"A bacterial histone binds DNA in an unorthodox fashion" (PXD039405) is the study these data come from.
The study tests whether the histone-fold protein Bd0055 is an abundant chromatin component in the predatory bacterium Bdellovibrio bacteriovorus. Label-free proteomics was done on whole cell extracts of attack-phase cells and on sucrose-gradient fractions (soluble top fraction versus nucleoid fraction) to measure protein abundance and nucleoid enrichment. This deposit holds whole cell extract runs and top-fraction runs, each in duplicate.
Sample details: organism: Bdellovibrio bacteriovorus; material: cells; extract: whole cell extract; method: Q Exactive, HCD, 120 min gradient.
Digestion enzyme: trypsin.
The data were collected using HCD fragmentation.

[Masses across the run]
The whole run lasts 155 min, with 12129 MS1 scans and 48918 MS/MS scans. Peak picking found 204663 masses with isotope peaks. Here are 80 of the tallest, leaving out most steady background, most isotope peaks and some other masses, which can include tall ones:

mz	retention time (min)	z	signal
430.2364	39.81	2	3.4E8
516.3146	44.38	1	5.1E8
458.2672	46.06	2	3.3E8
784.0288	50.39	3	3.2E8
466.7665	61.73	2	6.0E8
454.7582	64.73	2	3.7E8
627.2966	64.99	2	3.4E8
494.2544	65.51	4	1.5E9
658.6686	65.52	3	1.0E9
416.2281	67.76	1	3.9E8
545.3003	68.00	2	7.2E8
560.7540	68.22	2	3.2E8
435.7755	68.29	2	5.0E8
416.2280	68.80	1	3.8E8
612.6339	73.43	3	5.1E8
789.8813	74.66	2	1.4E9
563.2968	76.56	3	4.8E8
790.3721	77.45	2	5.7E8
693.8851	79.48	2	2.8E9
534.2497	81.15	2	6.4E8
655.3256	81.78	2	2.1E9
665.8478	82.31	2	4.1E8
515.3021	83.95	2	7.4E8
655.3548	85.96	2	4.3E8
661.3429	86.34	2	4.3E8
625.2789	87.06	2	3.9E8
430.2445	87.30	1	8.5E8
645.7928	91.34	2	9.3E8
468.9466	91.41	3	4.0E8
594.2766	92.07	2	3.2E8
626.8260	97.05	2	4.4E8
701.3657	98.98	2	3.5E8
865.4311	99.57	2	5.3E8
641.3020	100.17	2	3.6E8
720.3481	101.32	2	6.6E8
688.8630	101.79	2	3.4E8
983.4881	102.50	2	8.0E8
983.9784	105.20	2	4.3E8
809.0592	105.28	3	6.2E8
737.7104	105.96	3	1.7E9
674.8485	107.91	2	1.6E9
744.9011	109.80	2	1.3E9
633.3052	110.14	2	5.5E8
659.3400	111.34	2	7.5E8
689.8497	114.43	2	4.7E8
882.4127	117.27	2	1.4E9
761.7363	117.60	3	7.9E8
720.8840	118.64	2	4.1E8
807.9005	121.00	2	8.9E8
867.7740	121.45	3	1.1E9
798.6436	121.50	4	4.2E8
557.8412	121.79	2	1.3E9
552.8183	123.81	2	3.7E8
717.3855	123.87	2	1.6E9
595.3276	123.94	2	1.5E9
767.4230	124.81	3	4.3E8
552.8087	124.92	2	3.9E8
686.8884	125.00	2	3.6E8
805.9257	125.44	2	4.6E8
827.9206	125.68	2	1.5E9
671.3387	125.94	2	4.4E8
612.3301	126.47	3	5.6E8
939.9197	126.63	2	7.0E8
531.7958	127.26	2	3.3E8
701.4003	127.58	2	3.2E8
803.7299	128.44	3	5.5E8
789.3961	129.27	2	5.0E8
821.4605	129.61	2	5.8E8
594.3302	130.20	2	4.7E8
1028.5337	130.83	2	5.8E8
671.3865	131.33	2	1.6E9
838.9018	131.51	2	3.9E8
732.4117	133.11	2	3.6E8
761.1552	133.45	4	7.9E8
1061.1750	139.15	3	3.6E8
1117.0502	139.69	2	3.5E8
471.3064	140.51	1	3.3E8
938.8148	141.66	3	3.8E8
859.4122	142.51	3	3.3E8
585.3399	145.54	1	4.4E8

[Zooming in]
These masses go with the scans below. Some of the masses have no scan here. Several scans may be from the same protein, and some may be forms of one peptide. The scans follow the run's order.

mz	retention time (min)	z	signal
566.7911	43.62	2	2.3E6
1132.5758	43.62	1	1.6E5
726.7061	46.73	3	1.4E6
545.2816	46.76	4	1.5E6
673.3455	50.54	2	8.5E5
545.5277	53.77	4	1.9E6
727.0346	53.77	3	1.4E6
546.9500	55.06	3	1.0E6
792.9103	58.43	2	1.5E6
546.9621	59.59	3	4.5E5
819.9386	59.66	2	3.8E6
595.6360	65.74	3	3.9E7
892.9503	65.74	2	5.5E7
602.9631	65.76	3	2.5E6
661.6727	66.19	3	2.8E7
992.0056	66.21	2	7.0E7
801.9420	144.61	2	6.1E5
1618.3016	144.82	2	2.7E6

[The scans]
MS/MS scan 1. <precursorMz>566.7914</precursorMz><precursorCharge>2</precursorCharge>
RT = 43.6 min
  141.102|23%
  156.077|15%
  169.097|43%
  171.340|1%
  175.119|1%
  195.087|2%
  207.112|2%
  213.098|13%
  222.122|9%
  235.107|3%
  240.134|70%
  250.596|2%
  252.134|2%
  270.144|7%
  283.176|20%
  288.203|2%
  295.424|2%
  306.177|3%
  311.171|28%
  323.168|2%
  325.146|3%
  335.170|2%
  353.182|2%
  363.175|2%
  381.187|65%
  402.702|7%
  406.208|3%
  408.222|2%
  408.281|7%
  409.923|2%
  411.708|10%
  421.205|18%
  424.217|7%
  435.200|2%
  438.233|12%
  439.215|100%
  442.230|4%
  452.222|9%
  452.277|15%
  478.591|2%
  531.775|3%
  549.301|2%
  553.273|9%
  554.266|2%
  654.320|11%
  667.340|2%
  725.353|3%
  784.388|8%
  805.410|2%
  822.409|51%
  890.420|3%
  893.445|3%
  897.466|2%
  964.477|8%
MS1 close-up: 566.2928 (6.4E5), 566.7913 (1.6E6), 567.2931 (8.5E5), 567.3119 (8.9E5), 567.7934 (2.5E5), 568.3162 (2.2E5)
Suggested sequence: APAAPATTAPAGH
Confidence: firm
Marked peaks:
156.077: y1 +H
213.098: y2 +G
381.187: y4 +PA
452.222: y5 +A
553.273: y6 +T
654.320: y7 +T
725.353: y8 +A
822.409: y9 +P
411.708: y9²⁺
893.445: y10 +A
964.477: y11 +A
169.097: b2 +AP
240.134: b3 +A
311.171: b4 +A
408.222: b5 +P
195.087: y2-H2O
363.175: y4-H2O
402.702: y9-H2O²⁺
222.122: b3-H2O
141.102: a2
283.176: a4
252.134: internal-PAT-H2O
270.144: internal-PAT
442.230: internal-PATTA

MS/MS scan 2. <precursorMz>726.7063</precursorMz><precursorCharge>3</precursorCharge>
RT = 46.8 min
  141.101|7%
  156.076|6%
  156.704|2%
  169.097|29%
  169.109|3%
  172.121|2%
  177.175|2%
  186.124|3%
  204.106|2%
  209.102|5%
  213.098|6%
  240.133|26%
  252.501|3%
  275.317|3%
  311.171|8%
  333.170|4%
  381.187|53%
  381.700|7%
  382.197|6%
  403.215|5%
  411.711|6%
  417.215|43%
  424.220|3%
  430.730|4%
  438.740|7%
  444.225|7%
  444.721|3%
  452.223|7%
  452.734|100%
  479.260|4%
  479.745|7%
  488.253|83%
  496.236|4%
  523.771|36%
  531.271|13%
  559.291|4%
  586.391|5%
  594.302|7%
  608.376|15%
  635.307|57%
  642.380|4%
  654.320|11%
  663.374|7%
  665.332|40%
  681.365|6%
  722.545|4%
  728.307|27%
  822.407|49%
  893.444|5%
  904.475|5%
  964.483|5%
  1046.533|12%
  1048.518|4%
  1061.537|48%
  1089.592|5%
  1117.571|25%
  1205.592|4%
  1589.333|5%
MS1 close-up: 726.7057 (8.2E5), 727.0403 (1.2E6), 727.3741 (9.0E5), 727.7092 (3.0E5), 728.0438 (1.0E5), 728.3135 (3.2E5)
Against scan 1, this peptide measures about 1045.53 Da heavier. Recurring here: scan 1's y2, y4, y5, y7, y9, y9²⁺, y10 and y11.
Suggested sequence: HAK(+57.02)EAAPAAAAAPAAPATTAPAGH
Confidence: fair
Marked peaks:
156.076: y1 +H
213.098: y2 +G
381.187: y4 +PA
452.223: y5 +A
654.320: y7 +TT
822.407: y9 +PA
411.711: y9²⁺
893.444: y10 +A
964.483: y11 +A
1061.537: y12 +P
531.271: y12²⁺
209.102: b2 +HA
594.302: b5 +K(+57.02)EA
665.332: b6 +A
333.170: b6²⁺
381.700: b7²⁺ +P
417.215: b8²⁺ +A
452.734: b9²⁺ +A
488.253: b10²⁺ +A
1046.533: b11 +A
523.771: b11²⁺
1117.571: b12 +A
559.291: b12²⁺
444.225: b9-NH3²⁺
479.745: b10-NH3²⁺
141.101: internal-AP-CO
169.097: internal-AP
240.133: internal-AAP
311.171: internal-AAPA

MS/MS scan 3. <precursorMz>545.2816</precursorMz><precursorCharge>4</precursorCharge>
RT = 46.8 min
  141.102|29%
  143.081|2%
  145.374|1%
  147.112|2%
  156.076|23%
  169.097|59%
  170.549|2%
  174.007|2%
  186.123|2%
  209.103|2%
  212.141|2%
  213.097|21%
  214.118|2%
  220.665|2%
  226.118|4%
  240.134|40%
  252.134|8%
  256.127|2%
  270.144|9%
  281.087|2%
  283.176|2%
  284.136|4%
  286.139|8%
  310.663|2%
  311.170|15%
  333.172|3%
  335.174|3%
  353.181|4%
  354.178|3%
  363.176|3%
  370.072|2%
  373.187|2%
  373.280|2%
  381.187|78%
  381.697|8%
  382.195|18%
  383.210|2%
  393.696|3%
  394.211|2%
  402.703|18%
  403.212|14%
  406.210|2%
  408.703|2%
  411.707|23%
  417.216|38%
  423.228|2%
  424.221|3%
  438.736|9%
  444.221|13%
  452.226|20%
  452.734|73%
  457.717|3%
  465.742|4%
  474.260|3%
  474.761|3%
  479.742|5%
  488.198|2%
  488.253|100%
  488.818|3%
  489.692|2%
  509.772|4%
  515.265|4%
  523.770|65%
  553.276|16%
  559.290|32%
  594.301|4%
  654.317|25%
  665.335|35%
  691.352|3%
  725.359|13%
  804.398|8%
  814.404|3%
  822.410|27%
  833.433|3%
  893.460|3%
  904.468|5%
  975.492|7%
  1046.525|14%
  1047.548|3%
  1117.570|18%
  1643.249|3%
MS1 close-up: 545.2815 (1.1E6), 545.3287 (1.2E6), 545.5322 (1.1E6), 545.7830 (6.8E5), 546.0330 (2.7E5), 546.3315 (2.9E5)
Compared with scan 1, this peptide measures about 1045.53 Da heavier. Recurring here: scan 1's y2, y4, y5, y6, y7, y8, y9 and y9²⁺.
Suggested sequence: HAK(+57.02)EAAPAAAAAPAAPATTAPAGH
Confidence: fair
Marked peaks:
156.076: y1 +H
213.097: y2 +G
284.136: y3 +A
381.187: y4 +P
452.226: y5 +A
553.276: y6 +T
654.317: y7 +T
725.359: y8 +A
363.176: y8²⁺
822.410: y9 +P
411.707: y9²⁺
209.103: b2 +HA
594.301: b5 +K(+57.02)EA
665.335: b6 +A
333.172: b6²⁺
381.697: b7²⁺ +P
833.433: b8 +A
417.216: b8²⁺
904.468: b9 +A
452.734: b9²⁺
975.492: b10 +A
488.253: b10²⁺
1046.525: b11 +A
523.770: b11²⁺
1117.570: b12 +A
559.290: b12²⁺
354.178: y8-H2O²⁺
804.398: y9-H2O
402.703: y9-H2O²⁺
373.187: b7-NH3²⁺
408.703: b8-NH3²⁺
444.221: b9-NH3²⁺
479.742: b10-NH3²⁺
515.265: b11-NH3²⁺
141.102: internal-AP-CO
143.081: internal-AA
169.097: internal-AP
214.118: internal-AAA
226.118: internal-PAG
240.134: internal-AAP
252.134: internal-PAT-H2O
270.144: internal-PAT
311.170: internal-AAPA

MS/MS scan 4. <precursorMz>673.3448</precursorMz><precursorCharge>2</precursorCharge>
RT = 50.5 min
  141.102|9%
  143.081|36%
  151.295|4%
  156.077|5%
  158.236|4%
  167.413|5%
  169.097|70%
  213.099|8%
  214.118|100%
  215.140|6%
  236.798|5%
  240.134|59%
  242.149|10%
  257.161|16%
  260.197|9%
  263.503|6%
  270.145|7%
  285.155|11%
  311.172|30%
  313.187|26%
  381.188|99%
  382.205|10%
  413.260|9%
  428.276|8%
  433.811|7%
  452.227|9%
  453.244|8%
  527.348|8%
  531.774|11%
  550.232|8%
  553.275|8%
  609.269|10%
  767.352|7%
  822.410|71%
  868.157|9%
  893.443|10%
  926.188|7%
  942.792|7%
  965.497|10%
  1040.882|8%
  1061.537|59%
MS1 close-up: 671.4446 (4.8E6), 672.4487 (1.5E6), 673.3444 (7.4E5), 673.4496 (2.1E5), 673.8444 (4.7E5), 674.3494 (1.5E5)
Compared with scan 1, this peptide measures about 213.11 Da heavier. Shared peaks include that scan's y1, y2, y4, y5, y6, y9 and y10. Moved by the same mass: that scan's b2 to 382.205 (b5 here), b3 to 453.244 (b6 here).
Suggested sequence: AAAAPAAPATTAPAGH
Confidence: firm
Marked peaks:
156.077: y1 +H
213.099: y2 +G
381.188: y4 +PA
452.227: y5 +A
553.275: y6 +T
822.410: y9 +PAT
893.443: y10 +A
1061.537: y12 +PA
143.081: b2 +AA
214.118: b3 +A
285.155: b4 +A
382.205: b5 +P
453.244: b6 +A
965.497: b12
257.161: a4
141.102: internal-AP-CO
169.097: internal-AP
240.134: internal-AAP
270.145: internal-PAT
311.172: internal-AAAP

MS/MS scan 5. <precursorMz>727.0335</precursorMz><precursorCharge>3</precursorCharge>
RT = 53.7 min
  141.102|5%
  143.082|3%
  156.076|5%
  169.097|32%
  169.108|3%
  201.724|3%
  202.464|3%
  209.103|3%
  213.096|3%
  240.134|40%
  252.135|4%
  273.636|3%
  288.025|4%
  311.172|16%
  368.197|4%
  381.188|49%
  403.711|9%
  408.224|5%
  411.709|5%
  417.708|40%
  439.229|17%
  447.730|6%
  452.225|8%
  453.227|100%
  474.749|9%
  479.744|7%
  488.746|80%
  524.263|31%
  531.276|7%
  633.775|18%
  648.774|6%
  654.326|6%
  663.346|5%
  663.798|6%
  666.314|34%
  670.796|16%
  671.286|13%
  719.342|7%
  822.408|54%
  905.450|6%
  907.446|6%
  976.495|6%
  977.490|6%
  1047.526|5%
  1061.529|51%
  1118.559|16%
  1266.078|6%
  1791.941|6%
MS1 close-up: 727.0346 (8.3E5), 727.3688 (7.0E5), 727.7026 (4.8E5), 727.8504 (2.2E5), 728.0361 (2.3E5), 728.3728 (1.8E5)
Against scan 4, the neutral mass is about 833.40 Da heavier. Shared peaks include scan 4's y1, y2, y4, y5, y9 and y12. Moved by the same mass: that scan's b2 to 976.495 (b10 here), b3 to 1047.526 (b11 here), b4 to 1118.559 (b12 here).
Suggested sequence: HAK(+58.01)EAAPAAAAAPAAPATTAPAGH
Confidence: fair
Marked peaks:
156.076: y1 +H
213.096: y2 +G
381.188: y4 +PA
452.225: y5 +A
654.326: y7 +TT
822.408: y9 +PA
411.709: y9²⁺
1061.529: y12 +PAA
531.276: y12²⁺
209.103: b2 +HA
666.314: b6
417.708: b8²⁺ +PA
905.450: b9 +A
453.227: b9²⁺
976.495: b10 +A
488.746: b10²⁺
1047.526: b11 +A
524.263: b11²⁺
1118.559: b12 +A
977.490: y22-NH3²⁺
479.744: b10-H2O²⁺
141.102: internal-AP-CO
143.082: internal-AA
169.097: internal-AP
240.134: internal-AAP
311.172: internal-AAPA
408.224: internal-PAAPA

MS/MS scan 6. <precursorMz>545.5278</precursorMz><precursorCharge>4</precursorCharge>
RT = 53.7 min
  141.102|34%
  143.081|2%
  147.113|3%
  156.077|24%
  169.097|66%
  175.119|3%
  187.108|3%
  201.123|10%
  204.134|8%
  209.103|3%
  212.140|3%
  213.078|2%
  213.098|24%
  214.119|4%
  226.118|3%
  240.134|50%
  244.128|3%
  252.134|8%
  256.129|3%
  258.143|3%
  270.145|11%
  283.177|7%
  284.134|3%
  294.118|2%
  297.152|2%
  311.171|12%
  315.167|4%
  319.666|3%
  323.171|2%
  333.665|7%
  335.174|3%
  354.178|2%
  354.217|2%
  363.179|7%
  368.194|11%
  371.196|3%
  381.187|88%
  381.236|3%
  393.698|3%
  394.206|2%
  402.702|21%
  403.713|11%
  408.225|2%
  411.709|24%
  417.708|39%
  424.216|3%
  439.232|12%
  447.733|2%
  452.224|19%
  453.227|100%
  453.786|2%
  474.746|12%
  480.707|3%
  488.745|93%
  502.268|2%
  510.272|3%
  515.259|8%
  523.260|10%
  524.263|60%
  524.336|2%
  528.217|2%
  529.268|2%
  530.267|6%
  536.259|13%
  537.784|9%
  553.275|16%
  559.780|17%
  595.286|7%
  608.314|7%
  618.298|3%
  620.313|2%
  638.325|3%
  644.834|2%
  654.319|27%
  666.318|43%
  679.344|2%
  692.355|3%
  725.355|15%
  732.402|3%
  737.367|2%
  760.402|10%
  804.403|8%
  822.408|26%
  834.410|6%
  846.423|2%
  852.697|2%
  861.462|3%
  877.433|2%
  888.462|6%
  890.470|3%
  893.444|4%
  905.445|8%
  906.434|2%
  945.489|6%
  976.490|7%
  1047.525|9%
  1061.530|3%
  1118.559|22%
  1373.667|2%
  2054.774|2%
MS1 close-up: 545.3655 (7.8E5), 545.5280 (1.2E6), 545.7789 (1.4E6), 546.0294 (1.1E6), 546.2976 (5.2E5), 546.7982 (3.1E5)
Relative to scan 4, this peptide measures about 833.41 Da heavier. Shared peaks include that scan's y1, y2, y4, y5, y6, y9, y10 and y12. Shifted by that mass: scan 4's b2 to 976.490 (b10 here), b3 to 1047.525 (b11 here), b4 to 1118.559 (b12 here).
Suggested sequence: HAK(+58.01)EAAPAAAAAPAAPATTAPAGH
Confidence: fair
Marked peaks:
156.077: y1 +H
213.098: y2 +G
284.134: y3 +A
381.187: y4 +P
452.224: y5 +A
553.275: y6 +T
654.319: y7 +T
725.355: y8 +A
363.179: y8²⁺
822.408: y9 +P
411.709: y9²⁺
893.444: y10 +A
1061.530: y12 +PA
209.103: b2 +HA
595.286: b5 +K(+58.01)EA
666.318: b6 +A
333.665: b6²⁺
834.410: b8 +PA
417.708: b8²⁺
905.445: b9 +A
453.227: b9²⁺
976.490: b10 +A
488.745: b10²⁺
1047.525: b11 +A
524.263: b11²⁺
1118.559: b12 +A
559.780: b12²⁺
608.314: b13²⁺ +P
679.344: b15²⁺ +AA
354.178: y8-H2O²⁺
804.403: y9-H2O
402.702: y9-H2O²⁺
515.259: b11-H2O²⁺
638.325: a6
141.102: internal-AP-CO
143.081: internal-AA
169.097: internal-AP
214.119: internal-AAA
226.118: internal-PAG
240.134: internal-AAP
252.134: internal-PAT-H2O
258.143: internal-AK(+58.01)
270.145: internal-PAT
297.152: internal-APAG
311.171: internal-AAPA
408.225: internal-PAAPA

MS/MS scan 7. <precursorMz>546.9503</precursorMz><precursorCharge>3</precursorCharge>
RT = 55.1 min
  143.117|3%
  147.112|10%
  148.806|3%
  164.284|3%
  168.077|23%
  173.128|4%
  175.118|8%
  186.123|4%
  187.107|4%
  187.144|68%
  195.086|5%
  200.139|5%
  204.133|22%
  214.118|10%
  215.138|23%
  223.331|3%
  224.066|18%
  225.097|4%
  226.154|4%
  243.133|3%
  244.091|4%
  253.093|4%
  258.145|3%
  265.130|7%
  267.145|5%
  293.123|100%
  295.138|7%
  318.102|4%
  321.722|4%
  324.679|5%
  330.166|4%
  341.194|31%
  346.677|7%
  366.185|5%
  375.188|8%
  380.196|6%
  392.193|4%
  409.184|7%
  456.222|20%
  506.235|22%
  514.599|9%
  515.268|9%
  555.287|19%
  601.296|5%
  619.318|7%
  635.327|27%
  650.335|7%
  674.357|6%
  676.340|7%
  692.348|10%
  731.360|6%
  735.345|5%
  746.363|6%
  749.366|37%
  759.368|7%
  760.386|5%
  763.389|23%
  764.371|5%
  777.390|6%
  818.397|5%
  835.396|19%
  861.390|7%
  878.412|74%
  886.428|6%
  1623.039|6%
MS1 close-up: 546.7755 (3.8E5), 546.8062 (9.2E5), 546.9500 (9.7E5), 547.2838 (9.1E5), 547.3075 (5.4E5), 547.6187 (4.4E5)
Suggested sequence: no peptide assigned

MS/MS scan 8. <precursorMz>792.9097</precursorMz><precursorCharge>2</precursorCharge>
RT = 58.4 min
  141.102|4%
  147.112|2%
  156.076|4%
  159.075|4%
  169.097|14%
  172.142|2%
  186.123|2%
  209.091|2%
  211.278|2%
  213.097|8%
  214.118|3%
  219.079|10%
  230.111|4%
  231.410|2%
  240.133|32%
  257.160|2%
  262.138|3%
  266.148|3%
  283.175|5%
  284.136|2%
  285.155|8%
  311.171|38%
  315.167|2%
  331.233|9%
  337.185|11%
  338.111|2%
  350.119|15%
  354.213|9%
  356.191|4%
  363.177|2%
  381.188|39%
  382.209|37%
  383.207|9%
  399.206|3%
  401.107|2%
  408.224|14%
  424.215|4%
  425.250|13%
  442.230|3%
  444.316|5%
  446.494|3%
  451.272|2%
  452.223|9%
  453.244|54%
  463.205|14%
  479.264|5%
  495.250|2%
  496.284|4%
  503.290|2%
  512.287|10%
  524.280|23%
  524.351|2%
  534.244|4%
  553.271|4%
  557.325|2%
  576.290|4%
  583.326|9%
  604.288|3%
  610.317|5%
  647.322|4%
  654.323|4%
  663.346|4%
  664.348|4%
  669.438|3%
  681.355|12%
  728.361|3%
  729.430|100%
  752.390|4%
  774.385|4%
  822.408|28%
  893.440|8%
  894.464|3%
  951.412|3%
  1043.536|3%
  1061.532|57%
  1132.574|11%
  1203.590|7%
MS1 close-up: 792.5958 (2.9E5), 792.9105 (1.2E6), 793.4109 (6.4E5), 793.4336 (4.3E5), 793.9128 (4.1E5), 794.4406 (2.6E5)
Against scan 4, the neutral mass is about 239.13 Da heavier. Shared peaks include that scan's y1, y2, y4, y5, y6, y9, y10 and y12. Shifted by that mass: that scan's b2 to 382.209 (b5 here), b3 to 453.244 (b6 here), b4 to 524.280 (b7 here).
Suggested sequence: APAAAAAPAAPATTAPAGH
Confidence: firm
Marked peaks:
156.076: y1 +H
213.097: y2 +G
284.136: y3 +A
381.188: y4 +P
452.223: y5 +A
553.271: y6 +T
654.323: y7 +T
822.408: y9 +PA
893.440: y10 +A
1061.532: y12 +PA
1132.574: y13 +A
169.097: b2 +AP
240.133: b3 +A
311.171: b4 +A
382.209: b5 +A
453.244: b6 +A
524.280: b7 +A
363.177: y4-H2O
141.102: a2
283.175: a4
354.213: a5
425.250: a6
496.284: a7
214.118: internal-AAA
285.155: internal-AAAA
337.185: internal-PAAP
408.224: internal-PAAPA
442.230: internal-PATTA

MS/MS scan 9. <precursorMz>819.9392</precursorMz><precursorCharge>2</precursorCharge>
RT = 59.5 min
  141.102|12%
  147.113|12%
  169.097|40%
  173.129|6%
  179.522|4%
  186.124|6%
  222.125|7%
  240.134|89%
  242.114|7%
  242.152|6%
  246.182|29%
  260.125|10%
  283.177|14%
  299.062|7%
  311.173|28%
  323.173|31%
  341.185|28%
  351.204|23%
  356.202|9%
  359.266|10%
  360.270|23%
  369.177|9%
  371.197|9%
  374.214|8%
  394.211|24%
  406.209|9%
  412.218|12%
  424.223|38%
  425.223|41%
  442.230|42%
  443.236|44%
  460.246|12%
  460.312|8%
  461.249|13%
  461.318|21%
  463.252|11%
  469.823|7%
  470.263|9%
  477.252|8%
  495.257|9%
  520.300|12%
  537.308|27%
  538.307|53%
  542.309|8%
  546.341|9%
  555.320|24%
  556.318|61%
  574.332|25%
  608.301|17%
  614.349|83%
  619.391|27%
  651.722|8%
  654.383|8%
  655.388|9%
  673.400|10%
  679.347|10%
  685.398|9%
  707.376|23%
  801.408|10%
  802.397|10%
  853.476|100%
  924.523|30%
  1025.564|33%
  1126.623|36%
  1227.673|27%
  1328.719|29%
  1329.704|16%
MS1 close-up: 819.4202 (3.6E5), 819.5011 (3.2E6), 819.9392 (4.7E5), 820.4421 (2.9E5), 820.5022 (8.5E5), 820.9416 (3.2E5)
Suggested sequence: APAATTTTAPAAPAAEVK
Confidence: firm
Marked peaks:
147.113: y1 +K
246.182: y2 +V
614.349: y6
685.398: y7 +A
853.476: y9 +PA
924.523: y10 +A
1025.564: y11 +T
1126.623: y12 +T
1227.673: y13 +T
1328.719: y14 +T
169.097: b2 +AP
240.134: b3 +A
311.173: b4 +A
412.218: b5 +T
222.125: b3-H2O
394.211: b5-H2O
495.257: b6-H2O
141.102: a2
283.177: a4
341.185: internal-PAAT
369.177: internal-PAAE
442.230: internal-PAATT

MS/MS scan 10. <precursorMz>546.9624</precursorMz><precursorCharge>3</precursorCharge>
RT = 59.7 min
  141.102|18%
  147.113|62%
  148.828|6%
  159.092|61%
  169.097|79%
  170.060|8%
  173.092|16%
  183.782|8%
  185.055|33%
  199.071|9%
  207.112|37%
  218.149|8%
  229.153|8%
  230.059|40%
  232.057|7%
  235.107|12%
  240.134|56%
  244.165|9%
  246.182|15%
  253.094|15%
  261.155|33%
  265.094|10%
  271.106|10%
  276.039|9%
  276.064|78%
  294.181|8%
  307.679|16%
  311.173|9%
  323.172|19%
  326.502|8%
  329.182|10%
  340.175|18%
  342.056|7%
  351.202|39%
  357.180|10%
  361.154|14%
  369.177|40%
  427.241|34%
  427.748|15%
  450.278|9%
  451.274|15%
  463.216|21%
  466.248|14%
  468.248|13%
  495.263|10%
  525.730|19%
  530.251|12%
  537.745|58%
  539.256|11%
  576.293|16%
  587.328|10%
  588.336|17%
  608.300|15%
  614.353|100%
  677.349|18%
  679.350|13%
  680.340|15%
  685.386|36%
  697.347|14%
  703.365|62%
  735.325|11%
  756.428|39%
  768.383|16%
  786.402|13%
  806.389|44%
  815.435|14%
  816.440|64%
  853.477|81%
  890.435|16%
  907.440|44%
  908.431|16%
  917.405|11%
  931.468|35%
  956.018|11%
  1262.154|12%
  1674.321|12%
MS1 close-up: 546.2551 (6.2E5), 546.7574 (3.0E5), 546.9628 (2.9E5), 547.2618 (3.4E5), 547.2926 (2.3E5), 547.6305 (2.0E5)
Same neutral mass as scan 9, in a different charge state and at about the same time. The peaks in common include that scan's b2, b3, b4, y1, y2, y6, y7 and y9.
Suggested sequence: APAATTTTAPAAPAAEVK
Confidence: firm
Marked peaks:
147.113: y1 +K
246.182: y2 +V
614.353: y6
307.679: y6²⁺
685.386: y7 +A
756.428: y8 +A
853.477: y9 +P
427.241: y9²⁺
169.097: b2 +AP
240.134: b3 +A
311.173: b4 +A
786.402: b9
229.153: y2-NH3
495.263: b6-H2O
697.347: b8-H2O
768.383: b9-H2O
141.102: a2
369.177: internal-PAAE
468.248: internal-PAAEV

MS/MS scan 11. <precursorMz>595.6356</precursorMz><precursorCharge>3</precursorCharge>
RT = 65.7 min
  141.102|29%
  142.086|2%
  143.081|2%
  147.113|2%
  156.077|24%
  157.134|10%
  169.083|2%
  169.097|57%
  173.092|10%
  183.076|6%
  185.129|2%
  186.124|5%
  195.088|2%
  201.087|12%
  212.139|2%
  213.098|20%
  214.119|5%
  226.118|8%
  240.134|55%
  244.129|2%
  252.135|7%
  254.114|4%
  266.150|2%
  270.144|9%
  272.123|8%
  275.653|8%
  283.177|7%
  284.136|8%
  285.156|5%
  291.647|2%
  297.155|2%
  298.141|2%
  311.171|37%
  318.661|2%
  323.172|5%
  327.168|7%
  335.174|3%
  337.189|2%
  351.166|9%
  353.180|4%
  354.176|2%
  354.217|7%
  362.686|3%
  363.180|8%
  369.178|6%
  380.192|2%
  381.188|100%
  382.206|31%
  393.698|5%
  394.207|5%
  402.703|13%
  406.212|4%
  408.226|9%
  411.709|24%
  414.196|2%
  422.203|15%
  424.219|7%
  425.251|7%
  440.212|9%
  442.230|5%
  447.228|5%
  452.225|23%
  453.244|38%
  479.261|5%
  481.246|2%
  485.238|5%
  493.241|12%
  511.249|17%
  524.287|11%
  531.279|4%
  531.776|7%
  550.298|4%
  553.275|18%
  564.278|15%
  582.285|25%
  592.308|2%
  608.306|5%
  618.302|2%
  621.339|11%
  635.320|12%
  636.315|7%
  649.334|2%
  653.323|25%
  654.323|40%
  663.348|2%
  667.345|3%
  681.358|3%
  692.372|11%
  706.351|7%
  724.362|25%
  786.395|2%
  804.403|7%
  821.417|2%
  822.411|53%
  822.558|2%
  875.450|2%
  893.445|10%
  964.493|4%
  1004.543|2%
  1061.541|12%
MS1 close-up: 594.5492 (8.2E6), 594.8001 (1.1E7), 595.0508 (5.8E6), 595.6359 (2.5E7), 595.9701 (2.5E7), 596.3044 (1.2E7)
Against scan 8, this peptide measures about 200.08 Da heavier. Shared peaks include that scan's y3, y4, y5, y6, y7, y9, y10 and y12. Shifted by that mass: scan 8's b2 to 369.178 (b4 here), b3 to 440.212 (b5 here), b4 to 511.249 (b6 here), b5 to 582.285 (b7 here), b6 to 653.323 (b8 here).
Suggested sequence: EAAPAAAAAPAAPATTAPAGH
Confidence: firm
Marked peaks:
156.077: y1 +H
213.098: y2 +G
284.136: y3 +A
381.188: y4 +P
452.225: y5 +A
553.275: y6 +T
654.323: y7 +T
363.180: y8²⁺ +A
822.411: y9 +P
411.709: y9²⁺
893.445: y10 +A
447.228: y10²⁺
964.493: y11 +A
1061.541: y12 +P
531.279: y12²⁺
201.087: b2 +EA
272.123: b3 +A
369.178: b4 +P
440.212: b5 +A
511.249: b6 +A
582.285: b7 +A
653.323: b8 +A
724.362: b9 +A
821.417: b10 +P
195.088: y2-H2O
636.315: y7-H2O
318.661: y7-H2O²⁺
354.176: y8-H2O²⁺
804.403: y9-H2O
402.703: y9-H2O²⁺
875.450: y10-H2O
183.076: b2-H2O
254.114: b3-H2O
351.166: b4-H2O
422.203: b5-H2O
493.241: b6-H2O
564.278: b7-H2O
635.320: b8-H2O
706.351: b9-H2O
173.092: a2
244.129: a3
141.102: internal-AP-CO
143.081: internal-AA
169.097: internal-AP
214.119: internal-AAA
226.118: internal-PAG
240.134: internal-AAP
252.135: internal-PAT-H2O
270.144: internal-PAT
285.156: internal-AAAA
297.155: internal-APAG
311.171: internal-AAPA
337.189: internal-PAAP
382.206: internal-PAAAA
408.226: internal-PAAPA
442.230: internal-PATTA
453.244: internal-PAAAAA

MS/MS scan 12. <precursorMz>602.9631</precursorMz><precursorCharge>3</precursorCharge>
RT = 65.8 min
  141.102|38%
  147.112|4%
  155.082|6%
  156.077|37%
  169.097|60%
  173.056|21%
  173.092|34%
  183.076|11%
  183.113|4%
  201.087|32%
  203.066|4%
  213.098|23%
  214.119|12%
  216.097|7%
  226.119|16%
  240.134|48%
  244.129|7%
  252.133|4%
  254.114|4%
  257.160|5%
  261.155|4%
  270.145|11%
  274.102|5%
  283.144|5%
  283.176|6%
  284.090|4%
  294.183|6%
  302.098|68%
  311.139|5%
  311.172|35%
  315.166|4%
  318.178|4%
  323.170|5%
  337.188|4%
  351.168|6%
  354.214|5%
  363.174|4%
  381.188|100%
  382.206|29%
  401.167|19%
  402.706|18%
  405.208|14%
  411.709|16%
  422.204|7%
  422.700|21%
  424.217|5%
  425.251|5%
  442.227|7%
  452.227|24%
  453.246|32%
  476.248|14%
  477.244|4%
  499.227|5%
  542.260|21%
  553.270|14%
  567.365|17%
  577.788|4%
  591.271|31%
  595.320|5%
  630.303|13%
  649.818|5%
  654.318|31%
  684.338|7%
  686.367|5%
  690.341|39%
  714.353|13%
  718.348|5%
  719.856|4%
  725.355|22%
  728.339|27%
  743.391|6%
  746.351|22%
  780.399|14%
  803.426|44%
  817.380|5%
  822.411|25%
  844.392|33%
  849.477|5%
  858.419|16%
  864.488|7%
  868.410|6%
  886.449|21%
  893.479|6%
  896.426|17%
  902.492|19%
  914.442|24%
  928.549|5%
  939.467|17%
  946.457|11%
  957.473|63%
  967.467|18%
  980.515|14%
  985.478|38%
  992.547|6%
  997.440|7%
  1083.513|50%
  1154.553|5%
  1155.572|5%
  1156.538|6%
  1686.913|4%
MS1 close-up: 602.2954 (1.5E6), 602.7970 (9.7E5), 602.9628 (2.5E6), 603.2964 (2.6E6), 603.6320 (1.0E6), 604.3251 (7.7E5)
Suggested sequence: no peptide assigned

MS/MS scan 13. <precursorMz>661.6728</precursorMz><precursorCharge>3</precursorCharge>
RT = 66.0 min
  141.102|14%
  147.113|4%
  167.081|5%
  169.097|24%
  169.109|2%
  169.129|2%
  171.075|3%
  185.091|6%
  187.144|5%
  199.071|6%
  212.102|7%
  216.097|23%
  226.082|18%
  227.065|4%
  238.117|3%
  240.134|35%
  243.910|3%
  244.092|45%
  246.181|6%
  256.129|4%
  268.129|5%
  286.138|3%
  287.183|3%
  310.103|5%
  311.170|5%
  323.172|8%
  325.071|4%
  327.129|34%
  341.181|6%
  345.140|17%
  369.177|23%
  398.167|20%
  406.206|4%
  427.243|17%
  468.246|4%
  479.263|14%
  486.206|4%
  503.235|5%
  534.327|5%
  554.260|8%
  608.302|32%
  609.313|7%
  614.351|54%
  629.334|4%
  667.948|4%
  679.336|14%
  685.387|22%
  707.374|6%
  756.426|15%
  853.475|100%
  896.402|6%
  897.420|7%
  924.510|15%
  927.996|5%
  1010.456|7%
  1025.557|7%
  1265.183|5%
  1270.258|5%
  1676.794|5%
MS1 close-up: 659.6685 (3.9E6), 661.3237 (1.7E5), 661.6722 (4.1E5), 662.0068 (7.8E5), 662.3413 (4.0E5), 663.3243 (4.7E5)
Relative to scan 10, this peptide measures about 344.13 Da heavier. Shared peaks include that scan's y1, y2, y6, y7, y8, y9 and y9²⁺.
Suggested sequence: NETAPAATTTTAPAAPAAEVK
Confidence: firm
Marked peaks:
147.113: y1 +K
246.181: y2 +V
614.351: y6
685.387: y7 +A
756.426: y8 +A
853.475: y9 +P
427.243: y9²⁺
924.510: y10 +A
1025.557: y11 +T
244.092: b2 +NE
345.140: b3 +T
226.082: b2-H2O
227.065: b2-NH3
327.129: b3-H2O
398.167: b4-H2O
216.097: a2
141.102: internal-AP-CO
169.097: internal-AP
240.134: internal-APA
311.170: internal-APAA
341.181: internal-TAPA
369.177: internal-PAAE
468.246: internal-PAAEV
479.263: internal-PAAPAA

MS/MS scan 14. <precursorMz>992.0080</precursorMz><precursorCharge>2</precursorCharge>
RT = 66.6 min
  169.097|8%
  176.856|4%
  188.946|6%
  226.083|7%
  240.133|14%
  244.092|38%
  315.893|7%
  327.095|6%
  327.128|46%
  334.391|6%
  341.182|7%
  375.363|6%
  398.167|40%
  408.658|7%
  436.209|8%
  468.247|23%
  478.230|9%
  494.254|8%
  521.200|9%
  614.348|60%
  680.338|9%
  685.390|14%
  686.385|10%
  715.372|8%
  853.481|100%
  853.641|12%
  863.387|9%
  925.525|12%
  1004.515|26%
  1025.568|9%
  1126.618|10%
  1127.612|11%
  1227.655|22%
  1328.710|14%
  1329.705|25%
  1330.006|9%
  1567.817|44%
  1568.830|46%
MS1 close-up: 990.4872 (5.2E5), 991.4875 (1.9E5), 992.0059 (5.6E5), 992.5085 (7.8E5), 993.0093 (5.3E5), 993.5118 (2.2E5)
The same neutral mass as scan 13, at another charge. Recurring here: scan 13's b2, y6, y7, y9 and y11.
Suggested sequence: NETAPAATTTTAPAAPAAEVK
Confidence: good
Marked peaks:
614.348: y6
685.390: y7 +A
853.481: y9 +PA
1025.568: y11 +TA
1126.618: y12 +T
1227.655: y13 +T
1328.710: y14 +T
1567.817: y17 +PAA
244.092: b2 +NE
226.083: b2-H2O
327.128: b3-H2O
398.167: b4-H2O
169.097: internal-AP
240.133: internal-APA
341.182: internal-TAPA
468.247: internal-PAAEV
1127.612: y12 iso1
1568.830: y17 iso1

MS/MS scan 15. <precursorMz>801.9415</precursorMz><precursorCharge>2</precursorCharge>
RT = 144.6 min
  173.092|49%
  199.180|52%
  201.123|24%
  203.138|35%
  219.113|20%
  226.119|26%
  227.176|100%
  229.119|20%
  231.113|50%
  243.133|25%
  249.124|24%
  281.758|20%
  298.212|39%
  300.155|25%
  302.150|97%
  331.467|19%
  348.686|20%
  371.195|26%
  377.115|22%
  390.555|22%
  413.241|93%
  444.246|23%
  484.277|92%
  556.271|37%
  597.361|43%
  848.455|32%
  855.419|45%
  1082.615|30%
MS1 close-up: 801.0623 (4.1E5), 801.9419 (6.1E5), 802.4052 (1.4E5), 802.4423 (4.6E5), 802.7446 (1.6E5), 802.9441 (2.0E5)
Suggested sequence: none found

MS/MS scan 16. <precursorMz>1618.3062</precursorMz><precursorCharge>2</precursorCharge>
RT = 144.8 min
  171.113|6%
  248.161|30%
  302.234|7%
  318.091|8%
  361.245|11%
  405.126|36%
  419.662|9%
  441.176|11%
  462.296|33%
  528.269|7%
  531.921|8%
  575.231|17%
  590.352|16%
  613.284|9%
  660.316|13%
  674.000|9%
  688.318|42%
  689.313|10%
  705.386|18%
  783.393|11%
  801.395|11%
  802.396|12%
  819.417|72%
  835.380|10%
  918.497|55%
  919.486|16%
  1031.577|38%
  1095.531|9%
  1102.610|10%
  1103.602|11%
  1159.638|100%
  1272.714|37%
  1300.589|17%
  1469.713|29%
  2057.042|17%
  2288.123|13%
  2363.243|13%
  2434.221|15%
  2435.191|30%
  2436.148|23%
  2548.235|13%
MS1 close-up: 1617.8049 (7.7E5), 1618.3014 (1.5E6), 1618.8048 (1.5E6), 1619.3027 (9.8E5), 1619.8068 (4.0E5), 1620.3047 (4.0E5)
Suggested sequence: no peptide assigned

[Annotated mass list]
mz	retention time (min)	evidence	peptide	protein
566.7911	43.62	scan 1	APAAPATTAPAGH	Uncharacterized protein (Q6MK36)
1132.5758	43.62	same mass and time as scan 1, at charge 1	APAAPATTAPAGH	Uncharacterized protein (Q6MK36)
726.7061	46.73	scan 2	HAK(+57.02)EAAPAAAAAPAAPATTAPAGH (uncertain)	Uncharacterized protein (Q6MK36), if the peptide is right
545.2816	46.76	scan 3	HAK(+57.02)EAAPAAAAAPAAPATTAPAGH (uncertain)	Uncharacterized protein (Q6MK36), if the peptide is right
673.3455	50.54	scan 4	AAAAPAAPATTAPAGH	Uncharacterized protein (Q6MK36)
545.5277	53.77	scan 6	HAK(+58.01)EAAPAAAAAPAAPATTAPAGH (uncertain)	Uncharacterized protein (Q6MK36), if the peptide is right
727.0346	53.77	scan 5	HAK(+58.01)EAAPAAAAAPAAPATTAPAGH (uncertain)	Uncharacterized protein (Q6MK36), if the peptide is right
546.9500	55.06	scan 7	unassigned	-
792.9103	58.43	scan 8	APAAAAAPAAPATTAPAGH	Uncharacterized protein (Q6MK36)
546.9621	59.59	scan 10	APAATTTTAPAAPAAEVK	Uncharacterized protein (Q6MK36)
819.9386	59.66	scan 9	APAATTTTAPAAPAAEVK	Uncharacterized protein (Q6MK36)
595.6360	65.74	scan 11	EAAPAAAAAPAAPATTAPAGH	Uncharacterized protein (Q6MK36)
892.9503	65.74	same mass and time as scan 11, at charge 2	EAAPAAAAAPAAPATTAPAGH	Uncharacterized protein (Q6MK36)
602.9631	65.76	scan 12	unassigned	-
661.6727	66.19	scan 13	NETAPAATTTTAPAAPAAEVK	Uncharacterized protein (Q6MK36)
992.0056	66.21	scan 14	NETAPAATTTTAPAAPAAEVK	Uncharacterized protein (Q6MK36)
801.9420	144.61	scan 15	unassigned	-
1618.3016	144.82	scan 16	unassigned	-

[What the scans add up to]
- Scans 1, 4, 8, 9, 10, 11, 13 and 14: 6 peptides of Uncharacterized protein (Bd2577, Q6MK36). These scans cover residues 20-40 and 53-73 of its 73 residues. Scans 2, 3, 5 and 6 may belong here too.